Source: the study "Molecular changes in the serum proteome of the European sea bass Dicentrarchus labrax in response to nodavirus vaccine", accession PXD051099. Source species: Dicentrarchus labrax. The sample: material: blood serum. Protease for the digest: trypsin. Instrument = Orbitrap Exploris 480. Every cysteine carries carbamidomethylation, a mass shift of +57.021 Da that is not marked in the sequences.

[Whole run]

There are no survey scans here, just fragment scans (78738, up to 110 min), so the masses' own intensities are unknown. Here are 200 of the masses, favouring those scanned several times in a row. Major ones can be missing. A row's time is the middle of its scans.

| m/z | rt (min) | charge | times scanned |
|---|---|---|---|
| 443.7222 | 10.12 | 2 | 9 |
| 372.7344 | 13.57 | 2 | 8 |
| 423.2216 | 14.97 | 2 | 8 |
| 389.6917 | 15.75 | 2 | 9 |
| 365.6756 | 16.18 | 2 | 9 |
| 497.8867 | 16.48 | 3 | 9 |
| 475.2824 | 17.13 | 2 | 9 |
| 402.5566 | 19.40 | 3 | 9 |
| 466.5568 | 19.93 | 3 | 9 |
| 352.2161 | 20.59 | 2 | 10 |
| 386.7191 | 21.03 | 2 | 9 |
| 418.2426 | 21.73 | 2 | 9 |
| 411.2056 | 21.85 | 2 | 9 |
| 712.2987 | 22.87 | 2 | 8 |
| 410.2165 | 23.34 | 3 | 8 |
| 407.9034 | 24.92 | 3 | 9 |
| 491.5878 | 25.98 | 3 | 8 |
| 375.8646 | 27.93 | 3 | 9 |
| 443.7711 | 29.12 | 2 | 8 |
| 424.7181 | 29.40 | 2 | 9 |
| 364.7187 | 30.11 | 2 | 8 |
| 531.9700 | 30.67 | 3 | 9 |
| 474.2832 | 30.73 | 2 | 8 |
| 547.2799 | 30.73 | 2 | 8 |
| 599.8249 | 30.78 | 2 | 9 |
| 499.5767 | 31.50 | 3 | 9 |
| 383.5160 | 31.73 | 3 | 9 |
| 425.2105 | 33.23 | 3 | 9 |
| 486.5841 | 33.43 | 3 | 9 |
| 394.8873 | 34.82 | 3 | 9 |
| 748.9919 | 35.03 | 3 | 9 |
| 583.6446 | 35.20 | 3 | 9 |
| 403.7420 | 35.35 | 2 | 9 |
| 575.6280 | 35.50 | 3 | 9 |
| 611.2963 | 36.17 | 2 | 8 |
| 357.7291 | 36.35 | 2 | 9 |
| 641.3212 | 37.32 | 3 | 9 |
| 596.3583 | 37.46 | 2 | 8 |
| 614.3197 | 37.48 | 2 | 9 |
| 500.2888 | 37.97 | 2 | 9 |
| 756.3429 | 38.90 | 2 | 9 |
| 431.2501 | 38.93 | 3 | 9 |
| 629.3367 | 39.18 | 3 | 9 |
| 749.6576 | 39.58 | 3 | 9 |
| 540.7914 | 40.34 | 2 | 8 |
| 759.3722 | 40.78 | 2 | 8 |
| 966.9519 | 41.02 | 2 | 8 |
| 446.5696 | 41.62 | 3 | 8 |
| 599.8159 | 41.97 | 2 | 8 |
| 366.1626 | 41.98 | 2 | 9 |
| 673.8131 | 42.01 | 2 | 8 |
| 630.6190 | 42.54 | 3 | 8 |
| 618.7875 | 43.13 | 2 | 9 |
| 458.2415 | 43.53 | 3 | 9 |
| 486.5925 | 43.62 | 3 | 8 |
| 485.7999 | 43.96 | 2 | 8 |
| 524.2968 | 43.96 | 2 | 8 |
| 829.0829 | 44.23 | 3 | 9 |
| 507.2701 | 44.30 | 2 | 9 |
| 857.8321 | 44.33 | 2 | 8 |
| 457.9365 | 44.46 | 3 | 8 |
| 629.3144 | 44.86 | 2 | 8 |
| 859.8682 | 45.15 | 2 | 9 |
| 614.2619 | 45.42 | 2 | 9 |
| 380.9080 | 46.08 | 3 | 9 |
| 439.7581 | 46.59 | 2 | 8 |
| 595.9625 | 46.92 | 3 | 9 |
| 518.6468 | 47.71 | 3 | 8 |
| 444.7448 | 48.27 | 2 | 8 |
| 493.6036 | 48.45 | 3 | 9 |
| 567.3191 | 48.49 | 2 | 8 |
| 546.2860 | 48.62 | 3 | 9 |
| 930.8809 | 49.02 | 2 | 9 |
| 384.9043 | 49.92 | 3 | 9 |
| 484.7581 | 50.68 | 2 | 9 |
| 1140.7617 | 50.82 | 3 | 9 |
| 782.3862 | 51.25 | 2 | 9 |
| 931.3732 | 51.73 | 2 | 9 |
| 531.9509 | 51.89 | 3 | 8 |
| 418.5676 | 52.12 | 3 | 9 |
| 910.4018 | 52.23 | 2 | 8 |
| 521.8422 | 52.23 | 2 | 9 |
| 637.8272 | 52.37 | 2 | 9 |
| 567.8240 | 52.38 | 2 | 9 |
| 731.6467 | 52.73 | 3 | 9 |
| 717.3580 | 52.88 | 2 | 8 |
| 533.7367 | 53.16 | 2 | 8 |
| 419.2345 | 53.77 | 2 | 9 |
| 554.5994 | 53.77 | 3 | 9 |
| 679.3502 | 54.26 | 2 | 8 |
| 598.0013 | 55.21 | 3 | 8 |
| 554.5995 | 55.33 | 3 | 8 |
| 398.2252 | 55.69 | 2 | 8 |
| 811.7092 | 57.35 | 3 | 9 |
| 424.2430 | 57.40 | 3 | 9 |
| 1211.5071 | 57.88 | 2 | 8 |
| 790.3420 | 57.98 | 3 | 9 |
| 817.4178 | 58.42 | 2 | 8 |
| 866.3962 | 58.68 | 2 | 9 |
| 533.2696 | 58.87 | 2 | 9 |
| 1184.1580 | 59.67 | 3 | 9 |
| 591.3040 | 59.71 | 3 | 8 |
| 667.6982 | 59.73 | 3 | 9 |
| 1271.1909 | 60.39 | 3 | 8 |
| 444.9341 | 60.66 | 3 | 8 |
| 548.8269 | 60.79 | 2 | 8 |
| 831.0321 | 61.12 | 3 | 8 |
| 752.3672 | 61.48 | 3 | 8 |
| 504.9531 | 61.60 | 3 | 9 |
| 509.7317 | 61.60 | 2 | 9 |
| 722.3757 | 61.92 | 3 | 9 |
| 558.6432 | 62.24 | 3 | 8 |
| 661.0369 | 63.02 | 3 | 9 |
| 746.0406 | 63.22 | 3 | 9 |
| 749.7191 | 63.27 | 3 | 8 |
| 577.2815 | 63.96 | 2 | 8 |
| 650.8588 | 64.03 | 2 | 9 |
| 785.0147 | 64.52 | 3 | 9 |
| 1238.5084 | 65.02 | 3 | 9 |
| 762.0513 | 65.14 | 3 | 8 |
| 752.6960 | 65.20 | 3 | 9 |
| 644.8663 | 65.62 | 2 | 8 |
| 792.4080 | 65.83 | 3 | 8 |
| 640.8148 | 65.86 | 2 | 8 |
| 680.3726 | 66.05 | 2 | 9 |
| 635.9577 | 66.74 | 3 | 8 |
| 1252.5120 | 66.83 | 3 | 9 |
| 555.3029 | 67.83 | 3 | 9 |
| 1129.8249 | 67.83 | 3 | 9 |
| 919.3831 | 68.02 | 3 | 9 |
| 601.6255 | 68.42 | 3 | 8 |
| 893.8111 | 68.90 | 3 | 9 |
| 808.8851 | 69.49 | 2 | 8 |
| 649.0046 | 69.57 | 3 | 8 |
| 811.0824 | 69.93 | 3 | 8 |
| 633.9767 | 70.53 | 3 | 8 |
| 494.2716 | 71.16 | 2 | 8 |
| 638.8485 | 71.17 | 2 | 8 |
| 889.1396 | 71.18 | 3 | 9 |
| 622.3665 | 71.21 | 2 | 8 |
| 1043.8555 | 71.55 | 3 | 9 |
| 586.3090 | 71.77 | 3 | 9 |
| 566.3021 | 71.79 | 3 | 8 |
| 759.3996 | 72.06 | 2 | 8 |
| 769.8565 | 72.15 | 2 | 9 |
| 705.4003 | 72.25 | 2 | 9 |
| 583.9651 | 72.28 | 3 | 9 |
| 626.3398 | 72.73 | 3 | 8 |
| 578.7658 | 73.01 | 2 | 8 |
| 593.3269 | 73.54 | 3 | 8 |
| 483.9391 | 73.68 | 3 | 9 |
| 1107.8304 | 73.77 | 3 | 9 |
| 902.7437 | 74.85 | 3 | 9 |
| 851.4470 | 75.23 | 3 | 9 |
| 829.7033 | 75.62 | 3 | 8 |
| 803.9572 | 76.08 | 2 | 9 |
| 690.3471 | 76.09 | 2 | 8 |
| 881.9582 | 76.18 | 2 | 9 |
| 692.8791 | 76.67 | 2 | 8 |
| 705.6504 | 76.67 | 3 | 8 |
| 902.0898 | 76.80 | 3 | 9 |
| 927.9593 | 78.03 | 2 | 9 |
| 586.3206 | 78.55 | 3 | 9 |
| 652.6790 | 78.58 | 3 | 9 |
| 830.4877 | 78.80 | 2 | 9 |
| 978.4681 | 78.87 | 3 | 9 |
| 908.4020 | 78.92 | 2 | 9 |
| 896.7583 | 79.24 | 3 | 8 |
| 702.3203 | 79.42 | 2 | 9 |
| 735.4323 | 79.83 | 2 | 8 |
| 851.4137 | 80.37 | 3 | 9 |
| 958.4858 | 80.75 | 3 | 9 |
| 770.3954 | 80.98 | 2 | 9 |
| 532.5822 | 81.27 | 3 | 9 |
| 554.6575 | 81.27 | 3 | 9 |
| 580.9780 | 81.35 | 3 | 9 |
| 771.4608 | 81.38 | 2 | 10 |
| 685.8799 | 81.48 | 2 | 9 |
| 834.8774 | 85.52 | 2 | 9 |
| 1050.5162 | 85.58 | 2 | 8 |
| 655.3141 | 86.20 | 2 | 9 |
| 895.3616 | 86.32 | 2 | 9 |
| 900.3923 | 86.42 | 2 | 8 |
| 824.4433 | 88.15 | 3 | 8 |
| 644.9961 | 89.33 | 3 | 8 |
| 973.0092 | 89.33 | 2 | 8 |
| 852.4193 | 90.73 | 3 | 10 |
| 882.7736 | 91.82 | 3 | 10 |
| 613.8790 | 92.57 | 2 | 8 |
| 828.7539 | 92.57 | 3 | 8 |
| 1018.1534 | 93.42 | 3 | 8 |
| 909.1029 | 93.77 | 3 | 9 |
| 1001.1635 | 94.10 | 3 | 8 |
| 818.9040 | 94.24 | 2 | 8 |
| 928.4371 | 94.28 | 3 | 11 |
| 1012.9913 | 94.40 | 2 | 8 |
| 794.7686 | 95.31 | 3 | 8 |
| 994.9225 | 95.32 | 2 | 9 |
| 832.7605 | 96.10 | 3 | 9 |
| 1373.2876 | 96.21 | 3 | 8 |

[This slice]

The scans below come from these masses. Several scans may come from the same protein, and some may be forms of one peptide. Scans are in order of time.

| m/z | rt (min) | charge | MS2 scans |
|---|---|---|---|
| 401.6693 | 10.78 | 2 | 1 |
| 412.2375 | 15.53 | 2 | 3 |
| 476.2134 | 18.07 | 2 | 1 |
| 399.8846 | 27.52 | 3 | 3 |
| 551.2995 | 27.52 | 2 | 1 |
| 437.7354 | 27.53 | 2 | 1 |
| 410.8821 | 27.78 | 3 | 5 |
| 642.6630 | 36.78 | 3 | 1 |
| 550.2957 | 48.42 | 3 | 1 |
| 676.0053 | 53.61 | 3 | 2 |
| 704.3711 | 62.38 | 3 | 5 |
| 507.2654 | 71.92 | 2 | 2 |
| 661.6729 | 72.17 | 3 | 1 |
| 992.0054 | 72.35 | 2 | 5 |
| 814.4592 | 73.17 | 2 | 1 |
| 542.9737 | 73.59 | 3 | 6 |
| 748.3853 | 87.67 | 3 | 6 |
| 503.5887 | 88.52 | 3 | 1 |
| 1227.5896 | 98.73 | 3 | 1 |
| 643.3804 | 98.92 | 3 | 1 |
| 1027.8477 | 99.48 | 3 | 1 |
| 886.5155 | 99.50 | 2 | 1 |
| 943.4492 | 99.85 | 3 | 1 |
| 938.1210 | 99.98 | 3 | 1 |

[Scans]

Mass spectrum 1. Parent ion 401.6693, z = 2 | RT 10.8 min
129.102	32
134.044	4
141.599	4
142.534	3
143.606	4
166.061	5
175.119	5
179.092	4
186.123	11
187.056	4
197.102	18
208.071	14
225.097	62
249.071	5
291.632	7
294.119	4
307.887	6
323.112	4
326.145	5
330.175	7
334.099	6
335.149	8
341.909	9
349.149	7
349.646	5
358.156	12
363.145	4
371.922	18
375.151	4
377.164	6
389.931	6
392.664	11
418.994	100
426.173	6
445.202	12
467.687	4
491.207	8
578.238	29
Suggested sequence: SHSGGKDD, 99%
Source protein: Catechol-O-methyltransferase domain containing 1 (comtd1, A0A8C4GUG2)
Peak identities: 134.044 [y1+]; 186.123 [int. GK]; 197.102 [a2+]; 225.097 [b2+]; 249.071 [y2+]; 294.119 [b3-H2O+]; 326.145 [b7-H2O++]; 330.175 [int. SGGK]; 335.149 [b7++]; 349.149 [y7-H2O++]; 358.156 [y7++]; 377.164 [y3+]; 392.664 [p-H2O++]; 426.173 [b5+]; 491.207 [y5+]; 578.238 [y6+]

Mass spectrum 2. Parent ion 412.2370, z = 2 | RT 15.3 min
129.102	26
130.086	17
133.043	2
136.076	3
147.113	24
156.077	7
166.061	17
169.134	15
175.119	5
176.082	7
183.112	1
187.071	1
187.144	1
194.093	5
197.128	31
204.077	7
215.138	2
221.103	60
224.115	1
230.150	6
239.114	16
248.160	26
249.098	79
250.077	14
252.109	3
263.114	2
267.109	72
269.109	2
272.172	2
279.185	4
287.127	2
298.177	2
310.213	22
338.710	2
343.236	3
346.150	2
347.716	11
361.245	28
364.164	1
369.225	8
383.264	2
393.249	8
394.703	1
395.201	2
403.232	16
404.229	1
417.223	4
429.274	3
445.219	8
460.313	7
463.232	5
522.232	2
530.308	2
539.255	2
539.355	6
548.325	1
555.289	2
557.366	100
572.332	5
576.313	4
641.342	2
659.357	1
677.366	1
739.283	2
Suggested sequence: EHPVLTK, 99%
Source protein: Catechol-O-methyltransferase domain containing 1 (comtd1, A0A8C4GUG2)
Peak identities: 129.102 [y1-H2O+]; 130.086 [y1-NH3+]; 147.113 [y1+]; 169.134 [int. PV-CO]; 187.144 [int. LT-CO]; 197.128 [int. PV]; 215.138 [int. LT]; 230.150 [y2-H2O+]; 239.114 [a2+]; 248.160 [y2+]; 249.098 [b2-H2O+]; 267.109 [b2+]; 279.185 [y5++]; 310.213 [int. PVL]; 338.710 [y6-H2O++]; 343.236 [y3-H2O+]; 346.150 [b3-H2O+]; 347.716 [y6++]; 361.245 [y3+]; 364.164 [b3+]; 403.232 [p-H2O++]; 445.219 [b4-H2O+]; 460.313 [y4+]; 463.232 [b4+]; 539.355 [y5-H2O+]; 557.366 [y5+]; 576.313 [b5+]; 659.357 [b6-H2O+]; 677.366 [b6+]

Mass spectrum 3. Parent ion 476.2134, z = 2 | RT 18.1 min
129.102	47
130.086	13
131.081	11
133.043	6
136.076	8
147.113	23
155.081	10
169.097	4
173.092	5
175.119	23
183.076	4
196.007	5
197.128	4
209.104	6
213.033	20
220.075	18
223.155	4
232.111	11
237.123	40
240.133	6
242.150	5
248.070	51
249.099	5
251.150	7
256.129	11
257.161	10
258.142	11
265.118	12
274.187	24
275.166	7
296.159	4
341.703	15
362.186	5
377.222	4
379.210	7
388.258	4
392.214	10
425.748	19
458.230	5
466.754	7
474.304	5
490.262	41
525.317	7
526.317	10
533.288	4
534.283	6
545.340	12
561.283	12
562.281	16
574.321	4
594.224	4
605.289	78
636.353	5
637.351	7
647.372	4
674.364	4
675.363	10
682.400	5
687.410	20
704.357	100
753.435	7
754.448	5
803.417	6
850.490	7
Suggested sequence: SCVDSEVR, 99%
Source protein: Fibronectin type-III domain-containing protein (LOC127363400, A0A8P4KS62)
Peak identities: 133.043 [immonium C(cam)]; 175.119 [y1+]; 220.075 [a2+]; 237.123 [y4-NH3++]; 248.070 [b2+]; 257.161 [y2-NH3+]; 274.187 [y2+]; 490.262 [y4+]; 605.289 [y5+]; 704.357 [y6+]
Likely interfering peptide: VPAHAVVTR (2+), giving 197.128 [b2+]; 474.304 [y4+]; 545.340 [y5+]; 682.400 [y6+]; 753.435 [y7+]; 850.490 [y8+]

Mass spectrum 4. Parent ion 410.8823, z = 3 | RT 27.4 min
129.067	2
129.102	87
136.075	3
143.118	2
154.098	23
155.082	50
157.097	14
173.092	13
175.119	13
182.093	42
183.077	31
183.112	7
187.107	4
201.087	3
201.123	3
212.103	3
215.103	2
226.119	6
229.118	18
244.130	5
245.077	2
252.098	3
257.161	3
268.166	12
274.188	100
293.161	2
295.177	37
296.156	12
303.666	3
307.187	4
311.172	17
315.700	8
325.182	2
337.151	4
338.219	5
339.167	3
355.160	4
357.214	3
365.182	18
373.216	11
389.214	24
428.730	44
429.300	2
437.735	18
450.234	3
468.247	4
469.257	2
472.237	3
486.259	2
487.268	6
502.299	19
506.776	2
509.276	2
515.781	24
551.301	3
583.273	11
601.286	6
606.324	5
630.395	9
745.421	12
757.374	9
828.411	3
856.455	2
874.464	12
Suggested sequence: EAGVEDKIDVR, 99%
Source protein: Catechol-O-methyltransferase domain containing 1 (comtd1, A0A8C4GUG2)
Peak identities: 129.067 [int. AG]; 129.102 [int. GV-CO]; 157.097 [int. GV]; 173.092 [a2+]; 175.119 [y1+]; 183.077 [b2-H2O+]; 187.107 [int. DV-CO]; 201.087 [b2+]; 201.123 [int. VE-CO]; 215.103 [int. DV]; 229.118 [int. VE]; 244.130 [int. DK]; 245.077 [int. ED]; 257.161 [y2-NH3+]; 274.188 [y2+]; 307.187 [y5-NH3++]; 315.700 [y5++]; 325.182 [y8+++]; 339.167 [b4-H2O+]; 357.214 [int. DKI]; 373.216 [y6++]; 389.214 [y3+]; 428.730 [y7-H2O++]; 437.735 [y7++]; 472.237 [int. VEDK]; 486.259 [int. EDKI]; 487.268 [y8++]; 502.299 [y4+]; 506.776 [y9-H2O++]; 515.781 [y9++]; 551.301 [y10++]; 630.395 [y5+]; 745.421 [y6+]; 856.455 [y7-H2O+]; 874.464 [y7+]

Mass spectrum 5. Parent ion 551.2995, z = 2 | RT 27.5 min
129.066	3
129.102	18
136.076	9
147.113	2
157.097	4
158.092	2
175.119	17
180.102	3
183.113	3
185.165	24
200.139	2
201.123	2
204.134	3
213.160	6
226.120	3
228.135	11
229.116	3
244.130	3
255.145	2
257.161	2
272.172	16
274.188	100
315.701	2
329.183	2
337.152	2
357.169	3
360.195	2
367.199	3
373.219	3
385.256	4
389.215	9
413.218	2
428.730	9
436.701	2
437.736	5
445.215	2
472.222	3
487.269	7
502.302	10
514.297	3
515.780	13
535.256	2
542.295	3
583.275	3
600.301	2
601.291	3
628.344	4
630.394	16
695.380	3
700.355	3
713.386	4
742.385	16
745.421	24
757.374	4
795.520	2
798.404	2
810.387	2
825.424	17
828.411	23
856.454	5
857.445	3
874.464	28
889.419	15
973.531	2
Relative to scan 4, this peptide measures about 129.04 Da lighter. Shared peaks include that scan's y4+, y5+, y5++, y6+, y7+, y7++, y8++ and y9++.
Suggested sequence: AGVEDKIDVR, 99%
Source protein: Catechol-O-methyltransferase domain containing 1 (comtd1, A0A8C4GUG2)
Peak identities: 129.066 [b2+]; 129.102 [int. GV-CO]; 157.097 [int. GV]; 158.092 [y1-NH3+]; 175.119 [y1+]; 200.139 [a3+]; 201.123 [int. VE-CO]; 228.135 [b3+]; 229.116 [int. VE]; 244.130 [int. DK]; 257.161 [y2-NH3+]; 274.188 [y2+]; 315.701 [y5++]; 389.215 [y3+]; 428.730 [y7-H2O++]; 437.736 [y7++]; 487.269 [y8++]; 502.302 [y4+]; 515.780 [y9++]; 542.295 [p-H2O++]; 583.275 [b6-NH3+]; 600.301 [b6+]; 630.394 [y5+]; 713.386 [b7+]; 745.421 [y6+]; 828.411 [b8+]; 856.454 [y7-H2O+]; 857.445 [y7-NH3+]; 874.464 [y7+]; 973.531 [y8+]

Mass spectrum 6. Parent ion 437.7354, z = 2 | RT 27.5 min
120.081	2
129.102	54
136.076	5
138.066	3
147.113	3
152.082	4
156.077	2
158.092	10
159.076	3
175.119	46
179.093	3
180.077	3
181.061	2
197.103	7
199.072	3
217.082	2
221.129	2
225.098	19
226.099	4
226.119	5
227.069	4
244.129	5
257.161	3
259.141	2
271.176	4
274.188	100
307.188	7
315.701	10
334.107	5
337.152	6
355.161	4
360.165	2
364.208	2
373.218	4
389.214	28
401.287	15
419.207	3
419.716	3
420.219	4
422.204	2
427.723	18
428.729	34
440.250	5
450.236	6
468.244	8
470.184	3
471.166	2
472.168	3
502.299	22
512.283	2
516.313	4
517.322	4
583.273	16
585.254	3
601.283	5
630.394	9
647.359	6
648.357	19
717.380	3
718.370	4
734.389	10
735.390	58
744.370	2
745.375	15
Against scan 5, this peptide measures about 227.13 Da lighter. Shared peaks include scan 5's y1+, y2+, y3+, y4+, y5+ and y5++. Shifted by that mass: that scan's b8+ to 601.283 (b5+ here).
Suggested sequence: EDKIDVR, 99%
Source protein: Catechol-O-methyltransferase domain containing 1 (comtd1, A0A8C4GUG2)
Peak identities: 158.092 [y1-NH3+]; 175.119 [y1+]; 217.082 [a2+]; 227.069 [b2-H2O+]; 244.129 [int. DK]; 257.161 [y2-NH3+]; 274.188 [y2+]; 307.188 [y5-NH3++]; 315.701 [y5++]; 355.161 [b3-H2O+]; 364.208 [y6-H2O++]; 373.218 [y6++]; 389.214 [y3+]; 428.729 [p-H2O++]; 468.244 [b4-H2O+]; 502.299 [y4+]; 583.273 [b5-H2O+]; 601.283 [b5+]; 630.394 [y5+]

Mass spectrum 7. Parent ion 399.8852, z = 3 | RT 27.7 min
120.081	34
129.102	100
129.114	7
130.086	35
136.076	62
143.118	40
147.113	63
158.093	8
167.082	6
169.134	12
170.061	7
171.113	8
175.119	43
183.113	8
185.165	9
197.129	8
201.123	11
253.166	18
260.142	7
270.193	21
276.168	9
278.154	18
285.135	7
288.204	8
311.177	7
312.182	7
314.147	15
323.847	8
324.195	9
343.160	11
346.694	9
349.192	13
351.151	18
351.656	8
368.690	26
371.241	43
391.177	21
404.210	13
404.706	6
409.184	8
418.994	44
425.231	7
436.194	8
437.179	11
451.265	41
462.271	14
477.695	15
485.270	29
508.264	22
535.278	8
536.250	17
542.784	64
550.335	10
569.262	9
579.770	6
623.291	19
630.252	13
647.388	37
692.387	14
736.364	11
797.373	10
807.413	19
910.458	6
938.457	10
Suggested sequence: IDVRHDIAMK, 99%
Source protein: Catechol-O-methyltransferase domain containing 1 (comtd1, A0A8C4GUG2)
Peak identities: 129.102 [y1-H2O+]; 129.114 [immonium R]; 130.086 [y1-NH3+]; 147.113 [y1+]; 201.123 [a2+]; 260.142 [y2-H2O+]; 278.154 [y2+]; 311.177 [b5++]; 323.847 [y8+++]; 349.192 [y3+]; 368.690 [b6++]; 425.231 [b7++]; 462.271 [y4+]; 485.270 [y8++]; 508.264 [int. DVRH]; 542.784 [y9++]; 736.364 [b6+]

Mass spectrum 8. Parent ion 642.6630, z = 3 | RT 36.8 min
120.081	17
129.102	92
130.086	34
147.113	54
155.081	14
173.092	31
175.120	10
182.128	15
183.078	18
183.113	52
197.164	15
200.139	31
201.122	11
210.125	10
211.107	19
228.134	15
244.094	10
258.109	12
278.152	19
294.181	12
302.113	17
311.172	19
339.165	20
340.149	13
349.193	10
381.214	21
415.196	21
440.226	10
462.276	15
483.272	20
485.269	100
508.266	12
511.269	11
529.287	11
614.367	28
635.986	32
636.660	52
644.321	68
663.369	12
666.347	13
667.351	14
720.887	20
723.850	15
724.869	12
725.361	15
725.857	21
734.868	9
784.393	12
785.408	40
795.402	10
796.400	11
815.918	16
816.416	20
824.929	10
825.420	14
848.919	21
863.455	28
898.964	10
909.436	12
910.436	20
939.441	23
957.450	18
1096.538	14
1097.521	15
Against scan 4, the neutral mass is about 695.34 Da heavier. Moved by the same mass, divided by the ion's charge: that scan's y5++ to 663.369 (y11++ here), y6++ to 720.887 (y12++ here), y7++ to 785.408 (y13++ here), y9++ to 863.455 (y15++ here), y10++ to 898.964 (y16++ here).
Suggested sequence: EAGVEDKIDVRHDIAMK, 99%
Source protein: Catechol-O-methyltransferase domain containing 1 (comtd1, A0A8C4GUG2)
Peak identities: 129.102 [y1-H2O+]; 130.086 [y1-NH3+]; 147.113 [y1+]; 173.092 [a2+]; 183.078 [b2-H2O+]; 228.134 [int. AGV]; 258.109 [b3+]; 278.152 [y2+]; 339.165 [b4-H2O+]; 349.193 [y3+]; 462.276 [y4+]; 485.269 [y8++]; 508.266 [int. DVRH]; 636.660 [p-H2O+++]; 663.369 [y11++]; 666.347 [b12-H2O++]; 720.887 [y12++]; 723.850 [b13-H2O++]; 785.408 [y13++]; 815.918 [b15-H2O++]; 816.416 [b15-NH3++]; 824.929 [b15++]; 863.455 [y15++]; 898.964 [y16++]; 939.441 [b9-H2O+]; 957.450 [b9+]

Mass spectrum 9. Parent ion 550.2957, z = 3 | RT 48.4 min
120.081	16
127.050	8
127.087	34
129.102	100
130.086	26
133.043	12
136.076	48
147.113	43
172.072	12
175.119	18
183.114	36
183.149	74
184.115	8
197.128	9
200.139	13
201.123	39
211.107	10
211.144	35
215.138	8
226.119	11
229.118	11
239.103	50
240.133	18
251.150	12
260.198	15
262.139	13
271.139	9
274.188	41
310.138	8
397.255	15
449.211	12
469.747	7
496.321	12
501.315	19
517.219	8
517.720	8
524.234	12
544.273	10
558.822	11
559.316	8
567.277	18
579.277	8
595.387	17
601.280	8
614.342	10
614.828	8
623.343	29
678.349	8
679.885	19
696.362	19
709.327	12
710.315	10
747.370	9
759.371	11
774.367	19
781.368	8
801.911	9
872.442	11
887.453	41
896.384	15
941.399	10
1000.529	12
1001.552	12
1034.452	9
Suggested sequence: KEPPDVDCLVVHLK, 99%
Source protein: Fibronectin type-III domain-containing protein (LOC127363400, A0A8P4KS62)
Peak identities: 129.102 [y1-H2O+]; 130.086 [y1-NH3+]; 133.043 [immonium C(cam)]; 147.113 [y1+]; 240.133 [b2-H2O+]; 260.198 [y2+]; 397.255 [y3+]; 496.321 [y4+]; 567.277 [b5+]; 595.387 [y5+]; 696.362 [y12++]; 781.368 [b7+]; 941.399 [b8+]

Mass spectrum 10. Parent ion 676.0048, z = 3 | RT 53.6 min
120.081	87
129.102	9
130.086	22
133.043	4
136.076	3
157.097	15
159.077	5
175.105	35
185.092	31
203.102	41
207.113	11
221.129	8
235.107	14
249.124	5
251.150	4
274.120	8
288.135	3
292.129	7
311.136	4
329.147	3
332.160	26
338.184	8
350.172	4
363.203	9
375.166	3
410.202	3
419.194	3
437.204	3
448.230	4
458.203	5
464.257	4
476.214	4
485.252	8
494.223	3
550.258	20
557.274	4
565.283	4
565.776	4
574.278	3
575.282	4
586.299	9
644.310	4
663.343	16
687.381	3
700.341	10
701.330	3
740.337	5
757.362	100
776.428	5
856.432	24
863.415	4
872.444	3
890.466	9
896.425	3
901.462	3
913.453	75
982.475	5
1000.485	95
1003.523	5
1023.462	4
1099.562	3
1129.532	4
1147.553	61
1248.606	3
Suggested sequence: VSTGKQDFCINLISSNSR, 90%
Source protein: Fibronectin type-III domain-containing protein (LOC127363400, A0A8P4KS62)
Peak identities: 120.081 [immonium F]; 133.043 [immonium C(cam)]; 350.172 [b7-NH3++]; 550.258 [y5+]; 663.343 [y6+]; 776.428 [y7+]; 863.415 [b8+]; 872.444 [y8-H2O+]; 890.466 [y8+]; 1023.462 [b9+]
Likely interfering peptide: TTFSGVGNTFYR (2+), giving 203.102 [b2+]; 338.184 [y2+]; 437.204 [b4+]; 485.252 [y3+]; 494.223 [b5+]; 586.299 [y4+]; 700.341 [y5+]; 757.362 [y6+]; 856.432 [y7+]; 913.453 [y8+]; 1000.485 [y9+]; 1147.553 [y10+]; 1248.606 [y11+]

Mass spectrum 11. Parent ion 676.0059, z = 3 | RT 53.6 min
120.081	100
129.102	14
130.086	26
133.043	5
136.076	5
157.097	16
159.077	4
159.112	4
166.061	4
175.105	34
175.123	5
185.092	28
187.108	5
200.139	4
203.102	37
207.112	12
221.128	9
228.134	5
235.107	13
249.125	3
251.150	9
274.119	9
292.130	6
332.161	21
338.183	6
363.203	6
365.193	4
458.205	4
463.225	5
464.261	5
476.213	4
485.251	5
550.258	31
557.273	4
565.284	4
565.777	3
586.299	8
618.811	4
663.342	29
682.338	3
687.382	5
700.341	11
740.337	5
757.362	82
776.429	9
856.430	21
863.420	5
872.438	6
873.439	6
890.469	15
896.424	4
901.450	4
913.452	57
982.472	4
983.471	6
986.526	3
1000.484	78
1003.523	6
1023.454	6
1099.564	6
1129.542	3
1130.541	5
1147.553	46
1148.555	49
The same precursor as scan 10 and at about the same time. Shared peaks include scan 10's b8+, b9+, y5+, y6+, y7+ and y8+.
Suggested sequence: VSTGKQDFCINLISSNSR, 90%
Source protein: Fibronectin type-III domain-containing protein (LOC127363400, A0A8P4KS62)
Peak identities: 120.081 [immonium F]; 133.043 [immonium C(cam)]; 159.112 [a2+]; 187.108 [b2+]; 228.134 [b5-H2O++]; 463.225 [y4+]; 550.258 [y5+]; 663.342 [y6+]; 682.338 [b12++]; 776.429 [y7+]; 863.420 [b8+]; 873.439 [y8-NH3+]; 890.469 [y8+]; 986.526 [y9-NH3+]; 1023.454 [b9+]
Likely interfering peptide: TTFSGVGNTFYR (2+), giving 203.102 [b2+]; 338.183 [y2+]; 485.251 [y3+]; 586.299 [y4+]; 700.341 [y5+]; 757.362 [y6+]; 856.430 [y7+]; 913.452 [y8+]; 1000.484 [y9+]; 1147.553 [y10+]

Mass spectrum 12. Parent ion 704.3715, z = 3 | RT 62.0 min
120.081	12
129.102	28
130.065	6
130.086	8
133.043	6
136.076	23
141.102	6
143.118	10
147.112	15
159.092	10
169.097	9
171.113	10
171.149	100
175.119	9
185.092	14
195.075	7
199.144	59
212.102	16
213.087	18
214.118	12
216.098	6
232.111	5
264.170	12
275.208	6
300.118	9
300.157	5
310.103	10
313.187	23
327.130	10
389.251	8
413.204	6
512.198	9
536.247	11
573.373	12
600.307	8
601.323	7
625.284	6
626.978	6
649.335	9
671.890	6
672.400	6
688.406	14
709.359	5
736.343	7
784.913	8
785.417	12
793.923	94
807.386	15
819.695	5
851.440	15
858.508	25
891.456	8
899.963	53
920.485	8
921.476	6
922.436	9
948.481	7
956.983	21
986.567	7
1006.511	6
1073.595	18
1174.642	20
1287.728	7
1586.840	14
Suggested sequence: VVNPDPSDLTSQGLDALNKK, 99%
Source protein: Catechol-O-methyltransferase domain containing 1 (comtd1, A0A8C4GUG2)
Peak identities: 129.102 [y1-H2O+]; 130.086 [y1-NH3+]; 143.118 [int. GL-CO]; 147.112 [y1+]; 171.113 [int. GL]; 171.149 [a2+]; 185.092 [int. PS]; 199.144 [b2+]; 212.102 [int. NP]; 213.087 [int. PD]; 214.118 [int. VN]; 216.098 [int. SQ]; 275.208 [y2+]; 300.118 [int. DPS]; 300.157 [int. LDA]; 313.187 [b3+]; 327.130 [int. NPD]; 389.251 [y3+]; 413.204 [int. PSDL]; 512.198 [int. PDPSD]; 573.373 [y5+]; 625.284 [int. PDPSDL]; 688.406 [y6+]; 709.359 [b7+]; 784.913 [y15-H2O++]; 785.417 [y15-NH3++]; 793.923 [y15++]; 851.440 [y16++]; 858.508 [y8+]; 891.456 [y17-NH3++]; 899.963 [y17++]; 948.481 [y18-NH3++]; 956.983 [y18++]; 986.567 [y9+]; 1006.511 [y19++]; 1073.595 [y10+]; 1174.642 [y11+]; 1287.728 [y12+]; 1586.840 [y15+]

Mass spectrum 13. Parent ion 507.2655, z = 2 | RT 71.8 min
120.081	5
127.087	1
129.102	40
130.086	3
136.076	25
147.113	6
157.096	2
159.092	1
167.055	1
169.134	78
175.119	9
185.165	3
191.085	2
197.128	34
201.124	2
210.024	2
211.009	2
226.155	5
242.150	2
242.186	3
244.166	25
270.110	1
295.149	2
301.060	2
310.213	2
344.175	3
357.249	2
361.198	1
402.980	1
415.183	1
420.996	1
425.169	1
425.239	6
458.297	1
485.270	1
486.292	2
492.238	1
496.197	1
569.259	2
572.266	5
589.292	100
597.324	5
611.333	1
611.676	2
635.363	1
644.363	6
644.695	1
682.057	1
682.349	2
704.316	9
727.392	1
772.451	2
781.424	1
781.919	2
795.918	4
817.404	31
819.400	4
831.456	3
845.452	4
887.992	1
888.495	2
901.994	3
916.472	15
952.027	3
Suggested sequence: no peptide assigned

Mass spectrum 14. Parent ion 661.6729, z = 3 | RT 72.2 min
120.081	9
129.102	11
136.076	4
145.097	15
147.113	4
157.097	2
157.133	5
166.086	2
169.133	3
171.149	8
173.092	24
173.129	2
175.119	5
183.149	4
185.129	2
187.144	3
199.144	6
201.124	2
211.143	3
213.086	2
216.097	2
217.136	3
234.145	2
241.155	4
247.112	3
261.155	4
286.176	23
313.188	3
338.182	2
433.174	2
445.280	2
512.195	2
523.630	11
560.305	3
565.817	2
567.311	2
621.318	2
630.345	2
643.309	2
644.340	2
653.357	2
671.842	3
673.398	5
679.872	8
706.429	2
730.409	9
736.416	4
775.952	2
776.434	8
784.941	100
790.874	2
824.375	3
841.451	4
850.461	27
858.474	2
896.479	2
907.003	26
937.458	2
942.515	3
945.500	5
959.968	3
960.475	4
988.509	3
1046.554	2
Relative to scan 12, this peptide measures about 128.10 Da lighter. Recurring here: scan 12's b2+, b3+ and y1+. Shifted by that mass: scan 12's y3+ to 261.155 (y2+ here), y5+ to 445.280 (y4+ here), y6+ to 560.305 (y5+ here), y8+ to 730.409 (y7+ here), y9+ to 858.474 (y8+ here).
Suggested sequence: VVNPDPSDLTSQGLDALNK, 90%
Source protein: Catechol-O-methyltransferase domain containing 1 (comtd1, A0A8C4GUG2)
Peak identities: 129.102 [y1-H2O+]; 147.113 [y1+]; 171.149 [a2+]; 199.144 [b2+]; 261.155 [y2+]; 313.188 [b3+]; 445.280 [y4+]; 560.305 [y5+]; 673.398 [y6+]; 730.409 [y7+]; 824.375 [b8+]; 841.451 [y8-NH3+]; 858.474 [y8+]; 937.458 [b9+]; 945.500 [y9+]; 1046.554 [y10+]

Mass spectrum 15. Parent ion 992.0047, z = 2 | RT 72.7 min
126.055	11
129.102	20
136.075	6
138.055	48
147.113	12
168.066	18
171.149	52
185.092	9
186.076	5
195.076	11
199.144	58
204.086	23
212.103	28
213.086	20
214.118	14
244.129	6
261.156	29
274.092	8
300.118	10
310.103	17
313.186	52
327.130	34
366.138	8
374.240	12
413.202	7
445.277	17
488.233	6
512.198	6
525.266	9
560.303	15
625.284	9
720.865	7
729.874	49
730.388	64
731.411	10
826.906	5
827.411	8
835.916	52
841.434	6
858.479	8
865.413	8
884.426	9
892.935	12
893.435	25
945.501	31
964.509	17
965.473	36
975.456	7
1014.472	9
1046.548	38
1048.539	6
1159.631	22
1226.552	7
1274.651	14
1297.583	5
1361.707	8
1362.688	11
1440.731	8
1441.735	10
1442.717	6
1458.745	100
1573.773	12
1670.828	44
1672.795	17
The same neutral mass as scan 14, at another charge. The peaks in common include scan 14's b2+, b3+, y1+, y2+, y4+, y5+, y9+ and y10+.
Suggested sequence: VVNPDPSDLTSQGLDALNK, 99%
Source protein: Catechol-O-methyltransferase domain containing 1 (comtd1, A0A8C4GUG2)
Peak identities: 129.102 [y1-H2O+]; 147.113 [y1+]; 171.149 [a2+]; 185.092 [int. PS]; 199.144 [b2+]; 212.103 [int. NP]; 213.086 [int. PD]; 214.118 [int. VN]; 244.129 [y2-NH3+]; 261.156 [y2+]; 300.118 [int. DPS]; 313.186 [b3+]; 327.130 [int. NPD]; 374.240 [y3+]; 413.202 [int. PSDL]; 445.277 [y4+]; 512.198 [int. PDPSD]; 525.266 [b5+]; 560.303 [y5+]; 625.284 [int. PDPSDL]; 720.865 [y14-H2O++]; 729.874 [y14++]; 826.906 [y16-H2O++]; 827.411 [y16-H2O++ iso1]; 835.916 [y16++]; 841.434 [y8-NH3+]; 884.426 [y17-NH3++]; 892.935 [y17++]; 893.435 [y17++ iso1]; 945.501 [y9+]; 1046.548 [y10+]; 1159.631 [y11+]; 1274.651 [y12+]; 1440.731 [y14-H2O+]; 1441.735 [y14-H2O+ iso1]; 1458.745 [y14+]; 1573.773 [y15+]; 1670.828 [y16+]

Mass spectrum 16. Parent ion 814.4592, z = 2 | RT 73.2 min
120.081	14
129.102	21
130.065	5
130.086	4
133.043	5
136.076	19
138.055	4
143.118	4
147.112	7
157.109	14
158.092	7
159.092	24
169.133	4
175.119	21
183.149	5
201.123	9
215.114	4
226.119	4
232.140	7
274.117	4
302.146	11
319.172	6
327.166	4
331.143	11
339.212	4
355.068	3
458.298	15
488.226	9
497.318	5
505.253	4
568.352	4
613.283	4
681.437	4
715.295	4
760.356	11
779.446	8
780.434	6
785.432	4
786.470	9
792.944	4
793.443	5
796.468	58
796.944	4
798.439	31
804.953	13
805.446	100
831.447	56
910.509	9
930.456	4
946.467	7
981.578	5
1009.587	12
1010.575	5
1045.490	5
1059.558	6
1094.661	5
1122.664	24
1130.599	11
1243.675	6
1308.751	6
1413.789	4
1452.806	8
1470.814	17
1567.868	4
Suggested sequence: RGGIIAIDNVLWSGR via the M+1 peak, 99%
Source protein: Catechol-O-methyltransferase domain containing 1 (comtd1, A0A8C4GUG2)
Peak identities: 157.109 [y1-H2O+]; 158.092 [y1-NH3+]; 159.092 [immonium W]; 175.119 [y1+]; 215.114 [y2-NH3+]; 232.140 [y2+]; 274.117 [int. WS]; 302.146 [y3-NH3+]; 319.172 [y3+]; 488.226 [y4-NH3+]; 497.318 [b5+]; 505.253 [y4+]; 568.352 [b6+]; 681.437 [b7+]; 779.446 [b8-NH3+]; 796.468 [b8+]; 804.953 [p-H2O++]; 805.446 [p-NH3++]; 831.447 [y7+]; 910.509 [b9+]; 946.467 [y8+]; 981.578 [a10+]; 1009.587 [b10+]; 1059.558 [y9+]; 1122.664 [b11+]; 1130.599 [y10+]; 1243.675 [y11+]; 1308.751 [b12+]; 1413.789 [y13+]; 1452.806 [b14+]; 1470.814 [y14+]

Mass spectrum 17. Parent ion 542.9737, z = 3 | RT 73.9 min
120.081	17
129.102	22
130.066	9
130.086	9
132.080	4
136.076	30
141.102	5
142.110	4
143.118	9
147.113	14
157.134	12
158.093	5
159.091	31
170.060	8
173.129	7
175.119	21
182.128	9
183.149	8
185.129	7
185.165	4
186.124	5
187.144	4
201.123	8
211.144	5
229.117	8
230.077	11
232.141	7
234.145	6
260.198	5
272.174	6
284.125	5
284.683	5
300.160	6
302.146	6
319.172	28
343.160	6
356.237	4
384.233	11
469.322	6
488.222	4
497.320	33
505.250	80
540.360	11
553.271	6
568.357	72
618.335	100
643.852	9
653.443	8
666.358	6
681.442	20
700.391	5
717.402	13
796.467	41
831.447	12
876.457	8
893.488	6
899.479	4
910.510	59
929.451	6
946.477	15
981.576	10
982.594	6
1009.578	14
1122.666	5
Suggested sequence: RGGIIAIDNVLWSGR, 99%
Source protein: Catechol-O-methyltransferase domain containing 1 (comtd1, A0A8C4GUG2)
Peak identities: 157.134 [int. IA-CO]; 158.093 [y1-NH3+]; 159.091 [immonium W]; 175.119 [y1+]; 185.129 [int. IA]; 201.123 [int. ID-CO]; 229.117 [int. ID]; 230.077 [int. DN]; 232.141 [y2+]; 284.683 [b6++]; 302.146 [y3-NH3+]; 319.172 [y3+]; 343.160 [int. IDN]; 384.233 [b4+]; 469.322 [a5+]; 488.222 [y4-NH3+]; 497.320 [b5+]; 505.250 [y4+]; 540.360 [a6+]; 568.357 [b6+]; 618.335 [y5+]; 653.443 [a7+]; 681.442 [b7+]; 717.402 [y6+]; 796.467 [b8+]; 831.447 [y7+]; 893.488 [b9-NH3+]; 910.510 [b9+]; 929.451 [y8-NH3+]; 946.477 [y8+]; 1009.578 [b10+]; 1122.666 [b11+]

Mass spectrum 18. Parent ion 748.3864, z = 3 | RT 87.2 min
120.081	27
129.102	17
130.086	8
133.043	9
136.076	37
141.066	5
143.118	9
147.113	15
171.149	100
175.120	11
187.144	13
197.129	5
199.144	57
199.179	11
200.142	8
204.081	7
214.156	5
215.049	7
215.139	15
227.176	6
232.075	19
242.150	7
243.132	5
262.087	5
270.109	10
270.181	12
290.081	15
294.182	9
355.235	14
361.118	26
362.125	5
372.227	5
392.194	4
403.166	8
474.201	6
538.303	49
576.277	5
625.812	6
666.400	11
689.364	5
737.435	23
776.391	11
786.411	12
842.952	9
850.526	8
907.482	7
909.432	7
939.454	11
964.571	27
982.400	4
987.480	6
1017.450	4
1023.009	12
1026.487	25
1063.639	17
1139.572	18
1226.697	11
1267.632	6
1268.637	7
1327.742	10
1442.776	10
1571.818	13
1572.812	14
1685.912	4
Suggested sequence: VVACEIEDTYVNIAKPFFK, 99%
Source protein: Catechol-O-methyltransferase domain containing 1 (comtd1, A0A8C4GUG2)
Peak identities: 120.081 [immonium F]; 129.102 [y1-H2O+]; 130.086 [y1-NH3+]; 133.043 [immonium C(cam)]; 136.076 [immonium Y]; 147.113 [y1+]; 171.149 [a2+]; 199.144 [b2+]; 200.142 [int. AK]; 204.081 [int. AC-CO]; 215.139 [int. EI-CO]; 232.075 [int. AC]; 243.132 [int. EI]; 262.087 [int. CE-CO]; 270.181 [b3+]; 290.081 [int. CE]; 294.182 [y2+]; 361.118 [int. ACE]; 403.166 [int. CEI]; 474.201 [int. ACEI]; 538.303 [y4+]; 666.400 [y5+]; 737.435 [y6+]; 786.411 [y13++]; 842.952 [y14++]; 850.526 [y7+]; 907.482 [y15++]; 964.571 [y8+]; 987.480 [y16++]; 1017.450 [b9+]; 1023.009 [y17++]; 1063.639 [y9+]; 1226.697 [y10+]; 1327.742 [y11+]; 1442.776 [y12+]; 1571.818 [y13+]; 1572.812 [y13+ iso1]
Likely interfering peptide: ILQLSYSLNSEAR (2+), giving 175.120 [y1+]; 227.176 [b2+]; 355.235 [b3+]; 576.277 [y5+]; 689.364 [y6+]; 776.391 [y7+]; 939.454 [y8+]; 1026.487 [y9+]; 1139.572 [y10+]; 1267.632 [y11+]

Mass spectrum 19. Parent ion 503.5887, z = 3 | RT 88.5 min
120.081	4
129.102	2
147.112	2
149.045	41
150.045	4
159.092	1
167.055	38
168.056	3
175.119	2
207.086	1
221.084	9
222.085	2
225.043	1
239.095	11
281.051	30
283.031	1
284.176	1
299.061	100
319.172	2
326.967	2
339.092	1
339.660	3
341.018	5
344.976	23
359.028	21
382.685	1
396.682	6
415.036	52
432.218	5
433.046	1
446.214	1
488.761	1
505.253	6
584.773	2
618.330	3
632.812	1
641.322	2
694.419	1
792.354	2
Suggested sequence: GGIIAIDNVLWSGR plus a calcium ion in place of two protons (+37.947 Da), site not determined, 40%
Source protein: Catechol-O-methyltransferase domain containing 1 (comtd1, A0A8C4GUG2), if the peptide is right
Peak identities: 159.092 [immonium W]; 175.119 [y1+]; 319.172 [y3+]; 505.253 [y4+]; 584.773 [y10++]; 618.330 [y5+]; 632.812 [y11-NH3++]; 641.322 [y11++]; 792.354 [b8+]

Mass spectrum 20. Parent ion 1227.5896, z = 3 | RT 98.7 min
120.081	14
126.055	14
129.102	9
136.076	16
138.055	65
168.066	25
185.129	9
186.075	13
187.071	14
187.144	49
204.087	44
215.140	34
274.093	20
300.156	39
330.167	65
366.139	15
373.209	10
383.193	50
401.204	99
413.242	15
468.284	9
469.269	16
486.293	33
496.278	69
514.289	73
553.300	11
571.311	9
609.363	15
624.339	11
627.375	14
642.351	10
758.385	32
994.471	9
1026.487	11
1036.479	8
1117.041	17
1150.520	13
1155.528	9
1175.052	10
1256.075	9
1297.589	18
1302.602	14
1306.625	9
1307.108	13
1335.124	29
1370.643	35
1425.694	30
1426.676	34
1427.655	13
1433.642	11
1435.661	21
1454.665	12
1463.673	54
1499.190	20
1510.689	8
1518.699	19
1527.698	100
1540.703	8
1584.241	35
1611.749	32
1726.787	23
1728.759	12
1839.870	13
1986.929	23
Suggested sequence: TLDALIGAGEAGTYDFVFIDADKFNYDRYYEK, 99%
Source protein: Catechol-O-methyltransferase domain containing 1 (comtd1, A0A8C4GUG2)
Peak identities: 120.081 [immonium F]; 129.102 [y1-H2O+]; 136.076 [immonium Y]; 185.129 [int. AL]; 187.071 [int. DA]; 187.144 [a2+]; 215.140 [b2+]; 300.156 [int. LDA]; 330.167 [b3+]; 373.209 [a4+]; 383.193 [b4-H2O+]; 401.204 [b4+]; 413.242 [int. LDAL]; 486.293 [a5+]; 496.278 [b5-H2O+]; 514.289 [b5+]; 609.363 [b6-H2O+]; 627.375 [b6+]; 758.385 [y5+]; 1036.479 [y7+]; 1117.041 [y17++]; 1150.520 [y8+]; 1256.075 [y19++]; 1297.589 [y9+]; 1306.625 [y20++]; 1335.124 [y21++]; 1370.643 [y22++]; 1425.694 [y10+]; 1454.665 [y24-H2O++]; 1463.673 [y24++]; 1499.190 [y25++]; 1518.699 [y26-H2O++]; 1527.698 [y26++]; 1540.703 [y11+]; 1584.241 [y27++]; 1611.749 [y12+]; 1726.787 [y13+]; 1839.870 [y14+]; 1986.929 [y15+]

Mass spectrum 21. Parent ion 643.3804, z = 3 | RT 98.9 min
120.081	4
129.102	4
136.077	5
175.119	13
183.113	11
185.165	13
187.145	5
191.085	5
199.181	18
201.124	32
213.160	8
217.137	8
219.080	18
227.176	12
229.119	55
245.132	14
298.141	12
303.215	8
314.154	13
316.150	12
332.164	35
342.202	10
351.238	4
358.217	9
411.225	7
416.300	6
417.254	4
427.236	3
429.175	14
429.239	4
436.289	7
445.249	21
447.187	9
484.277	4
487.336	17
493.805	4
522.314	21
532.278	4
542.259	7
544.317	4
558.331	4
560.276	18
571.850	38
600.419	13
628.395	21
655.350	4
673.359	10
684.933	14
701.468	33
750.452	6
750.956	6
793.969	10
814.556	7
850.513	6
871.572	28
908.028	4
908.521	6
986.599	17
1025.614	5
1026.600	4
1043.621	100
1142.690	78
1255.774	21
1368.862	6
Suggested sequence: IDLSMLIVGDGLTIAIKR, 99%
Source protein: Catechol-O-methyltransferase domain containing 1 (comtd1, A0A8C4GUG2)
Peak identities: 175.119 [y1+]; 185.165 [int. IV-CO]; 191.085 [int. SM-CO]; 199.181 [int. LI-CO]; 201.124 [a2+]; 213.160 [int. IV]; 217.137 [int. ML-CO]; 219.080 [int. SM]; 227.176 [int. LI]; 229.119 [b2+]; 245.132 [int. ML]; 298.141 [int. DLS-H2O]; 303.215 [y2+]; 314.154 [int. LSM-H2O]; 316.150 [int. DLS]; 332.164 [int. LSM]; 342.202 [b3+]; 351.238 [y6++]; 358.217 [int. MLI]; 411.225 [b4-H2O+]; 416.300 [y3+]; 429.239 [b4+]; 436.289 [y8++]; 445.249 [int. LSML]; 487.336 [y4+]; 493.805 [y9++]; 522.314 [y10++]; 532.278 [a5+]; 542.259 [b5-H2O+]; 560.276 [b5+]; 571.850 [y11++]; 600.419 [y5+]; 628.395 [y12++]; 655.350 [b6-H2O+]; 673.359 [b6+]; 684.933 [y13++]; 701.468 [y6+]; 750.452 [y14++]; 750.956 [y14++ iso1]; 793.969 [y15++]; 814.556 [y7+]; 850.513 [y16++]; 871.572 [y8+]; 908.028 [y17++]; 908.521 [y17++ iso1]; 986.599 [y9+]; 1025.614 [y10-H2O+]; 1026.600 [y10-NH3+]; 1043.621 [y10+]; 1142.690 [y11+]; 1255.774 [y12+]; 1368.862 [y13+]

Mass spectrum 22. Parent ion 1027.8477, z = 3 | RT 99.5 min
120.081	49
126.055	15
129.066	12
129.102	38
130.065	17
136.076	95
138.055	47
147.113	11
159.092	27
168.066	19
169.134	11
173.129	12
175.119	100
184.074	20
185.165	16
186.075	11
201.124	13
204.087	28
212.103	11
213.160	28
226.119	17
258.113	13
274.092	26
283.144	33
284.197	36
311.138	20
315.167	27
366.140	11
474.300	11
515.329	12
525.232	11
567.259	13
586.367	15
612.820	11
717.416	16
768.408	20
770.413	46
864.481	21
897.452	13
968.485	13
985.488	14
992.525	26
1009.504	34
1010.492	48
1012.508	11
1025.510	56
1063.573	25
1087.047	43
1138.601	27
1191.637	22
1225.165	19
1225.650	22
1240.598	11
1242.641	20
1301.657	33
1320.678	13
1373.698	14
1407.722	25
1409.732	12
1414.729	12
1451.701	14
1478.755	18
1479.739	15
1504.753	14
Suggested sequence: LRTLEDQWSIMMVASEQAQFMANLIR, 99%
Source protein: Catechol-O-methyltransferase domain containing 1 (comtd1, A0A8C4GUG2)
Peak identities: 120.081 [immonium F]; 159.092 [immonium W]; 175.119 [y1+]; 515.329 [y4+]; 586.367 [y5+]; 612.820 [b10-H2O++]; 717.416 [y6+]; 864.481 [y7+]; 968.485 [y17-NH3++]; 992.525 [y8+]; 1025.510 [b8-NH3+]; 1063.573 [y9+]; 1191.637 [y10+]; 1242.641 [b10+]; 1320.678 [y11+]; 1373.698 [b11+]; 1407.722 [y12+]; 1478.755 [y13+]; 1504.753 [b12+]

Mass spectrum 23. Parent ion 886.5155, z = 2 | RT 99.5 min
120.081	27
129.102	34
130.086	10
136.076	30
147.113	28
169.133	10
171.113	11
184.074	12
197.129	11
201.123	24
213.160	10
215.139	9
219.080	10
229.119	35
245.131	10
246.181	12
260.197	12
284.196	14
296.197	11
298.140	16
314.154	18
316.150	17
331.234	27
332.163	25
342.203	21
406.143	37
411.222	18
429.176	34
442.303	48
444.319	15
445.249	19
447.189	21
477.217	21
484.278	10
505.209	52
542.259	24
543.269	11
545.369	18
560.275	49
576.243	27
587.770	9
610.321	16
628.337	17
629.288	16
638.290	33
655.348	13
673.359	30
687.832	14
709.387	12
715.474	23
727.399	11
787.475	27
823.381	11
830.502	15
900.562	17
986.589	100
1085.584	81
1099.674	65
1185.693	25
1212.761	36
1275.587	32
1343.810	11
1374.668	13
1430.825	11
Relative to scan 21, this peptide measures about 156.10 Da lighter. Recurring here: scan 21's b2+, b3+, b5+ and b6+. Moved by the same mass: that scan's y2+ to 147.113 (y1+ here), y3+ to 260.197 (y2+ here), y4+ to 331.234 (y3+ here), y5+ to 444.319 (y4+ here), y6+ to 545.369 (y5+ here).
Suggested sequence: IDLSMLIVGDGLTIAIK, 99%
Source protein: Catechol-O-methyltransferase domain containing 1 (comtd1, A0A8C4GUG2)
Peak identities: 129.102 [y1-H2O+]; 130.086 [y1-NH3+]; 147.113 [y1+]; 201.123 [a2+]; 229.119 [b2+]; 260.197 [y2+]; 298.140 [int. DLS-H2O]; 314.154 [int. LSM-H2O]; 316.150 [int. DLS]; 331.234 [y3+]; 332.163 [int. LSM]; 342.203 [b3+]; 411.222 [b4-H2O+]; 444.319 [y4+]; 445.249 [int. LSML]; 447.189 [int. DLSM]; 542.259 [b5-H2O+]; 545.369 [y5+]; 560.275 [b5+]; 655.348 [b6-H2O+]; 673.359 [b6+]; 715.474 [y7+]; 830.502 [y8+]; 986.589 [y10+]; 1099.674 [y11+]; 1212.761 [y12+]; 1343.810 [y13+]; 1430.825 [y14+]
Likely interfering peptide: TPEEIRDGFTEVVGDLLMTLPVVK (3+), giving 246.181 [y2+]; 442.303 [y4+]; 787.475 [y7+]; 900.562 [y8+]; 1185.693 [y11+]; 1275.587 [b11+]

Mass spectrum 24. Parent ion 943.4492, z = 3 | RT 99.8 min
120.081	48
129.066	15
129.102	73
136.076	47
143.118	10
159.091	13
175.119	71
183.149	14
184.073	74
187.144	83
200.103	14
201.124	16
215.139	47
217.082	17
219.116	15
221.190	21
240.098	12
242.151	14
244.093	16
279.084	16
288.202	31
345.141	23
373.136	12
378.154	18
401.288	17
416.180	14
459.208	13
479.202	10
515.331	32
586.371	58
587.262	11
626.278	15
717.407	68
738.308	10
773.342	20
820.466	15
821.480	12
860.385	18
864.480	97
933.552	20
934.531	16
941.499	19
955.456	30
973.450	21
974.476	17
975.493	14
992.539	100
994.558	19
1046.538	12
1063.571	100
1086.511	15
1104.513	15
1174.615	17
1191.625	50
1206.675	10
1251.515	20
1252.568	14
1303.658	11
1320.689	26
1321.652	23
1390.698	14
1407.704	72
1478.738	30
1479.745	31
Against scan 22, the neutral mass is about 253.20 Da lighter. Shared peaks include scan 22's y6+, y7+, y8+, y9+, y10+, y11+, y12+ and y13+.
Suggested sequence: TLEDQWSIMM(+15.99)VASEQAQFMANLIR, 90%; TLEDQWSIM(+15.99)MVASEQAQFMANLIR, 10%
Too few site-determining ions to place the modification firmly.
Source protein: Catechol-O-methyltransferase domain containing 1 (comtd1, A0A8C4GUG2)
Peak identities, taking the likeliest candidate: 120.081 [immonium F]; 159.091 [immonium W]; 175.119 [y1+]; 187.144 [a2+]; 200.103 [int. QA]; 201.124 [int. SI]; 215.139 [b2+]; 217.082 [int. SE]; 244.093 [int. DQ]; 279.084 [int. MM(+15.99)]; 288.202 [y2+]; 345.141 [int. SEQ]; 373.136 [int. EDQ]; 378.154 [int. MM(+15.99)V]; 401.288 [y3+]; 416.180 [int. ASEQ]; 459.208 [b4+]; 479.202 [int. SIMM(+15.99)]; 515.331 [y4+]; 586.371 [y5+]; 587.262 [b5+]; 717.407 [y6+]; 773.342 [b6+]; 860.385 [b7+]; 864.480 [y7+]; 955.456 [b8-H2O+]; 973.450 [b8+]; 975.493 [y8-NH3+]; 992.539 [y8+]; 1046.538 [y9-NH3+]; 1063.571 [y9+]; 1086.511 [b9-H2O+]; 1104.513 [b9+]; 1174.615 [y10-NH3+]; 1191.625 [y10+]; 1251.515 [b10+]; 1303.658 [y11-NH3+]; 1320.689 [y11+]; 1390.698 [y12-NH3+]; 1407.704 [y12+]; 1478.738 [y13+]; 1479.745 [y13+ iso1]

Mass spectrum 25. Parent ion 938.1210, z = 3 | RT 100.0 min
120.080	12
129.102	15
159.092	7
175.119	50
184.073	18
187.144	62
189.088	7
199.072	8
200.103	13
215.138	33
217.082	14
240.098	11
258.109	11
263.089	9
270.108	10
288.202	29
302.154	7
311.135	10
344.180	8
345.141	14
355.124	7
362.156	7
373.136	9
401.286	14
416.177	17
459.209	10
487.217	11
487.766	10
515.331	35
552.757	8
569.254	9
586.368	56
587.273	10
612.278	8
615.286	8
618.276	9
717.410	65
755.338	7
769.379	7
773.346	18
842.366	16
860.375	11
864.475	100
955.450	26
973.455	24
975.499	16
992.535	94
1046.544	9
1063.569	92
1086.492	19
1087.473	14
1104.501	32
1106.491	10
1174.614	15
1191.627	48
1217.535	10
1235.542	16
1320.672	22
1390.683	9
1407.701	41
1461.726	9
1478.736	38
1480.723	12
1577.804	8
Against scan 24, the neutral mass is about 15.98 Da lighter. Recurring here: that scan's y6+, y7+, y8+, y9+, y10+, y11+, y12+ and y13+. Shifted by that mass: that scan's b10+ to 1235.542.
Suggested sequence: TLEDQWSIMMVASEQAQFMANLIR, 99%
Source protein: Catechol-O-methyltransferase domain containing 1 (comtd1, A0A8C4GUG2)
Peak identities: 120.080 [immonium F]; 159.092 [immonium W]; 175.119 [y1+]; 187.144 [a2+]; 189.088 [int. SE-CO]; 199.072 [int. SE-H2O]; 200.103 [int. QA]; 215.138 [b2+]; 217.082 [int. SE]; 240.098 [int. EQ-H2O]; 258.109 [int. EQ]; 263.089 [int. MM]; 288.202 [y2+]; 302.154 [int. MVA]; 344.180 [b3+]; 345.141 [int. SEQ]; 355.124 [int. EDQ-H2O]; 362.156 [int. MMV]; 373.136 [int. EDQ]; 401.286 [y3+]; 416.177 [int. ASEQ]; 459.209 [b4+]; 515.331 [y4+]; 569.254 [b5-H2O+]; 586.368 [y5+]; 717.410 [y6+]; 755.338 [b6-H2O+]; 773.346 [b6+]; 842.366 [b7-H2O+]; 860.375 [b7+]; 864.475 [y7+]; 955.450 [b8-H2O+]; 973.455 [b8+]; 975.499 [y8-NH3+]; 992.535 [y8+]; 1046.544 [y9-NH3+]; 1063.569 [y9+]; 1086.492 [b9-H2O+]; 1087.473 [b9-NH3+]; 1104.501 [b9+]; 1191.627 [y10+]; 1217.535 [b10-H2O+]; 1235.542 [b10+]; 1320.672 [y11+]; 1390.683 [y12-NH3+]; 1407.701 [y12+]; 1461.726 [y13-NH3+]; 1478.736 [y13+]; 1577.804 [y14+]

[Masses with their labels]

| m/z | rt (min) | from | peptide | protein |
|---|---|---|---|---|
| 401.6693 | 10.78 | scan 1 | SHSGGKDD | comtd1 |
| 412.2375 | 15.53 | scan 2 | EHPVLTK | comtd1 |
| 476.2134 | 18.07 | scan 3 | SCVDSEVR | Fibronectin type-III domain-containing protein (A0A8P4KS62) |
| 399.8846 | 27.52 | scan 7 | IDVRHDIAMK | comtd1 |
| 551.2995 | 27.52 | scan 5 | AGVEDKIDVR | comtd1 |
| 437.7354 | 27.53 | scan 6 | EDKIDVR | comtd1 |
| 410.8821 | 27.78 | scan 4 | EAGVEDKIDVR | comtd1 |
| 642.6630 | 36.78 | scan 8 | EAGVEDKIDVRHDIAMK | comtd1 |
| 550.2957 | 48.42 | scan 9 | KEPPDVDCLVVHLK | Fibronectin type-III domain-containing protein (A0A8P4KS62) |
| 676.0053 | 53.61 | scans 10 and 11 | VSTGKQDFCINLISSNSR | Fibronectin type-III domain-containing protein (A0A8P4KS62) |
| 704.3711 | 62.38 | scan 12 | VVNPDPSDLTSQGLDALNKK | comtd1 |
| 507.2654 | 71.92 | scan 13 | no label | - |
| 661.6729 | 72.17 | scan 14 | VVNPDPSDLTSQGLDALNK | comtd1 |
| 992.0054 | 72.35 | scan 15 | VVNPDPSDLTSQGLDALNK | comtd1 |
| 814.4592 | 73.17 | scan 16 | RGGIIAIDNVLWSGR via the M+1 peak | comtd1 |
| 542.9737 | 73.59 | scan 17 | RGGIIAIDNVLWSGR | comtd1 |
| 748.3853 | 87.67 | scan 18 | VVACEIEDTYVNIAKPFFK | comtd1 |
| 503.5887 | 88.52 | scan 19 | GGIIAIDNVLWSGR and a calcium ion in place of two protons (+37.947 Da), position not fixed by the fragments (only a guess) | comtd1, if the peptide is right |
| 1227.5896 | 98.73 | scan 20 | TLDALIGAGEAGTYDFVFIDADKFNYDRYYEK | comtd1 |
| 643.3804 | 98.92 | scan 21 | IDLSMLIVGDGLTIAIKR | comtd1 |
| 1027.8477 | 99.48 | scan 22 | LRTLEDQWSIMMVASEQAQFMANLIR | comtd1 |
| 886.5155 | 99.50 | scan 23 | IDLSMLIVGDGLTIAIK | comtd1 |
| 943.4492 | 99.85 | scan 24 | TLEDQWSIMM(+15.99)VASEQAQFMANLIR (site uncertain) | comtd1 |
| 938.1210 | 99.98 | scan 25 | TLEDQWSIMMVASEQAQFMANLIR | comtd1 |

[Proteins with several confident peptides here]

- Scans 1, 2, 4, 5, 6, 7, 8, 12, 14, 15, 16, 17, 18, 20, 21, 22, 23, 24 and 25: 16 peptides of Catechol-O-methyltransferase domain containing 1 (comtd1, A0A8C4GUG2). These scans cover residues 28-35, 48-54, 57-82, 113-180, 187-221 and 228-245 of its 245 residues. Scan 19 may belong here too.
- Scans 3, 9, 10 and 11: 3 peptides of Fibronectin type-III domain-containing protein (LOC127363400, A0A8P4KS62). These scans cover residues 20-33, 138-145 and 158-175 of its 349 residues.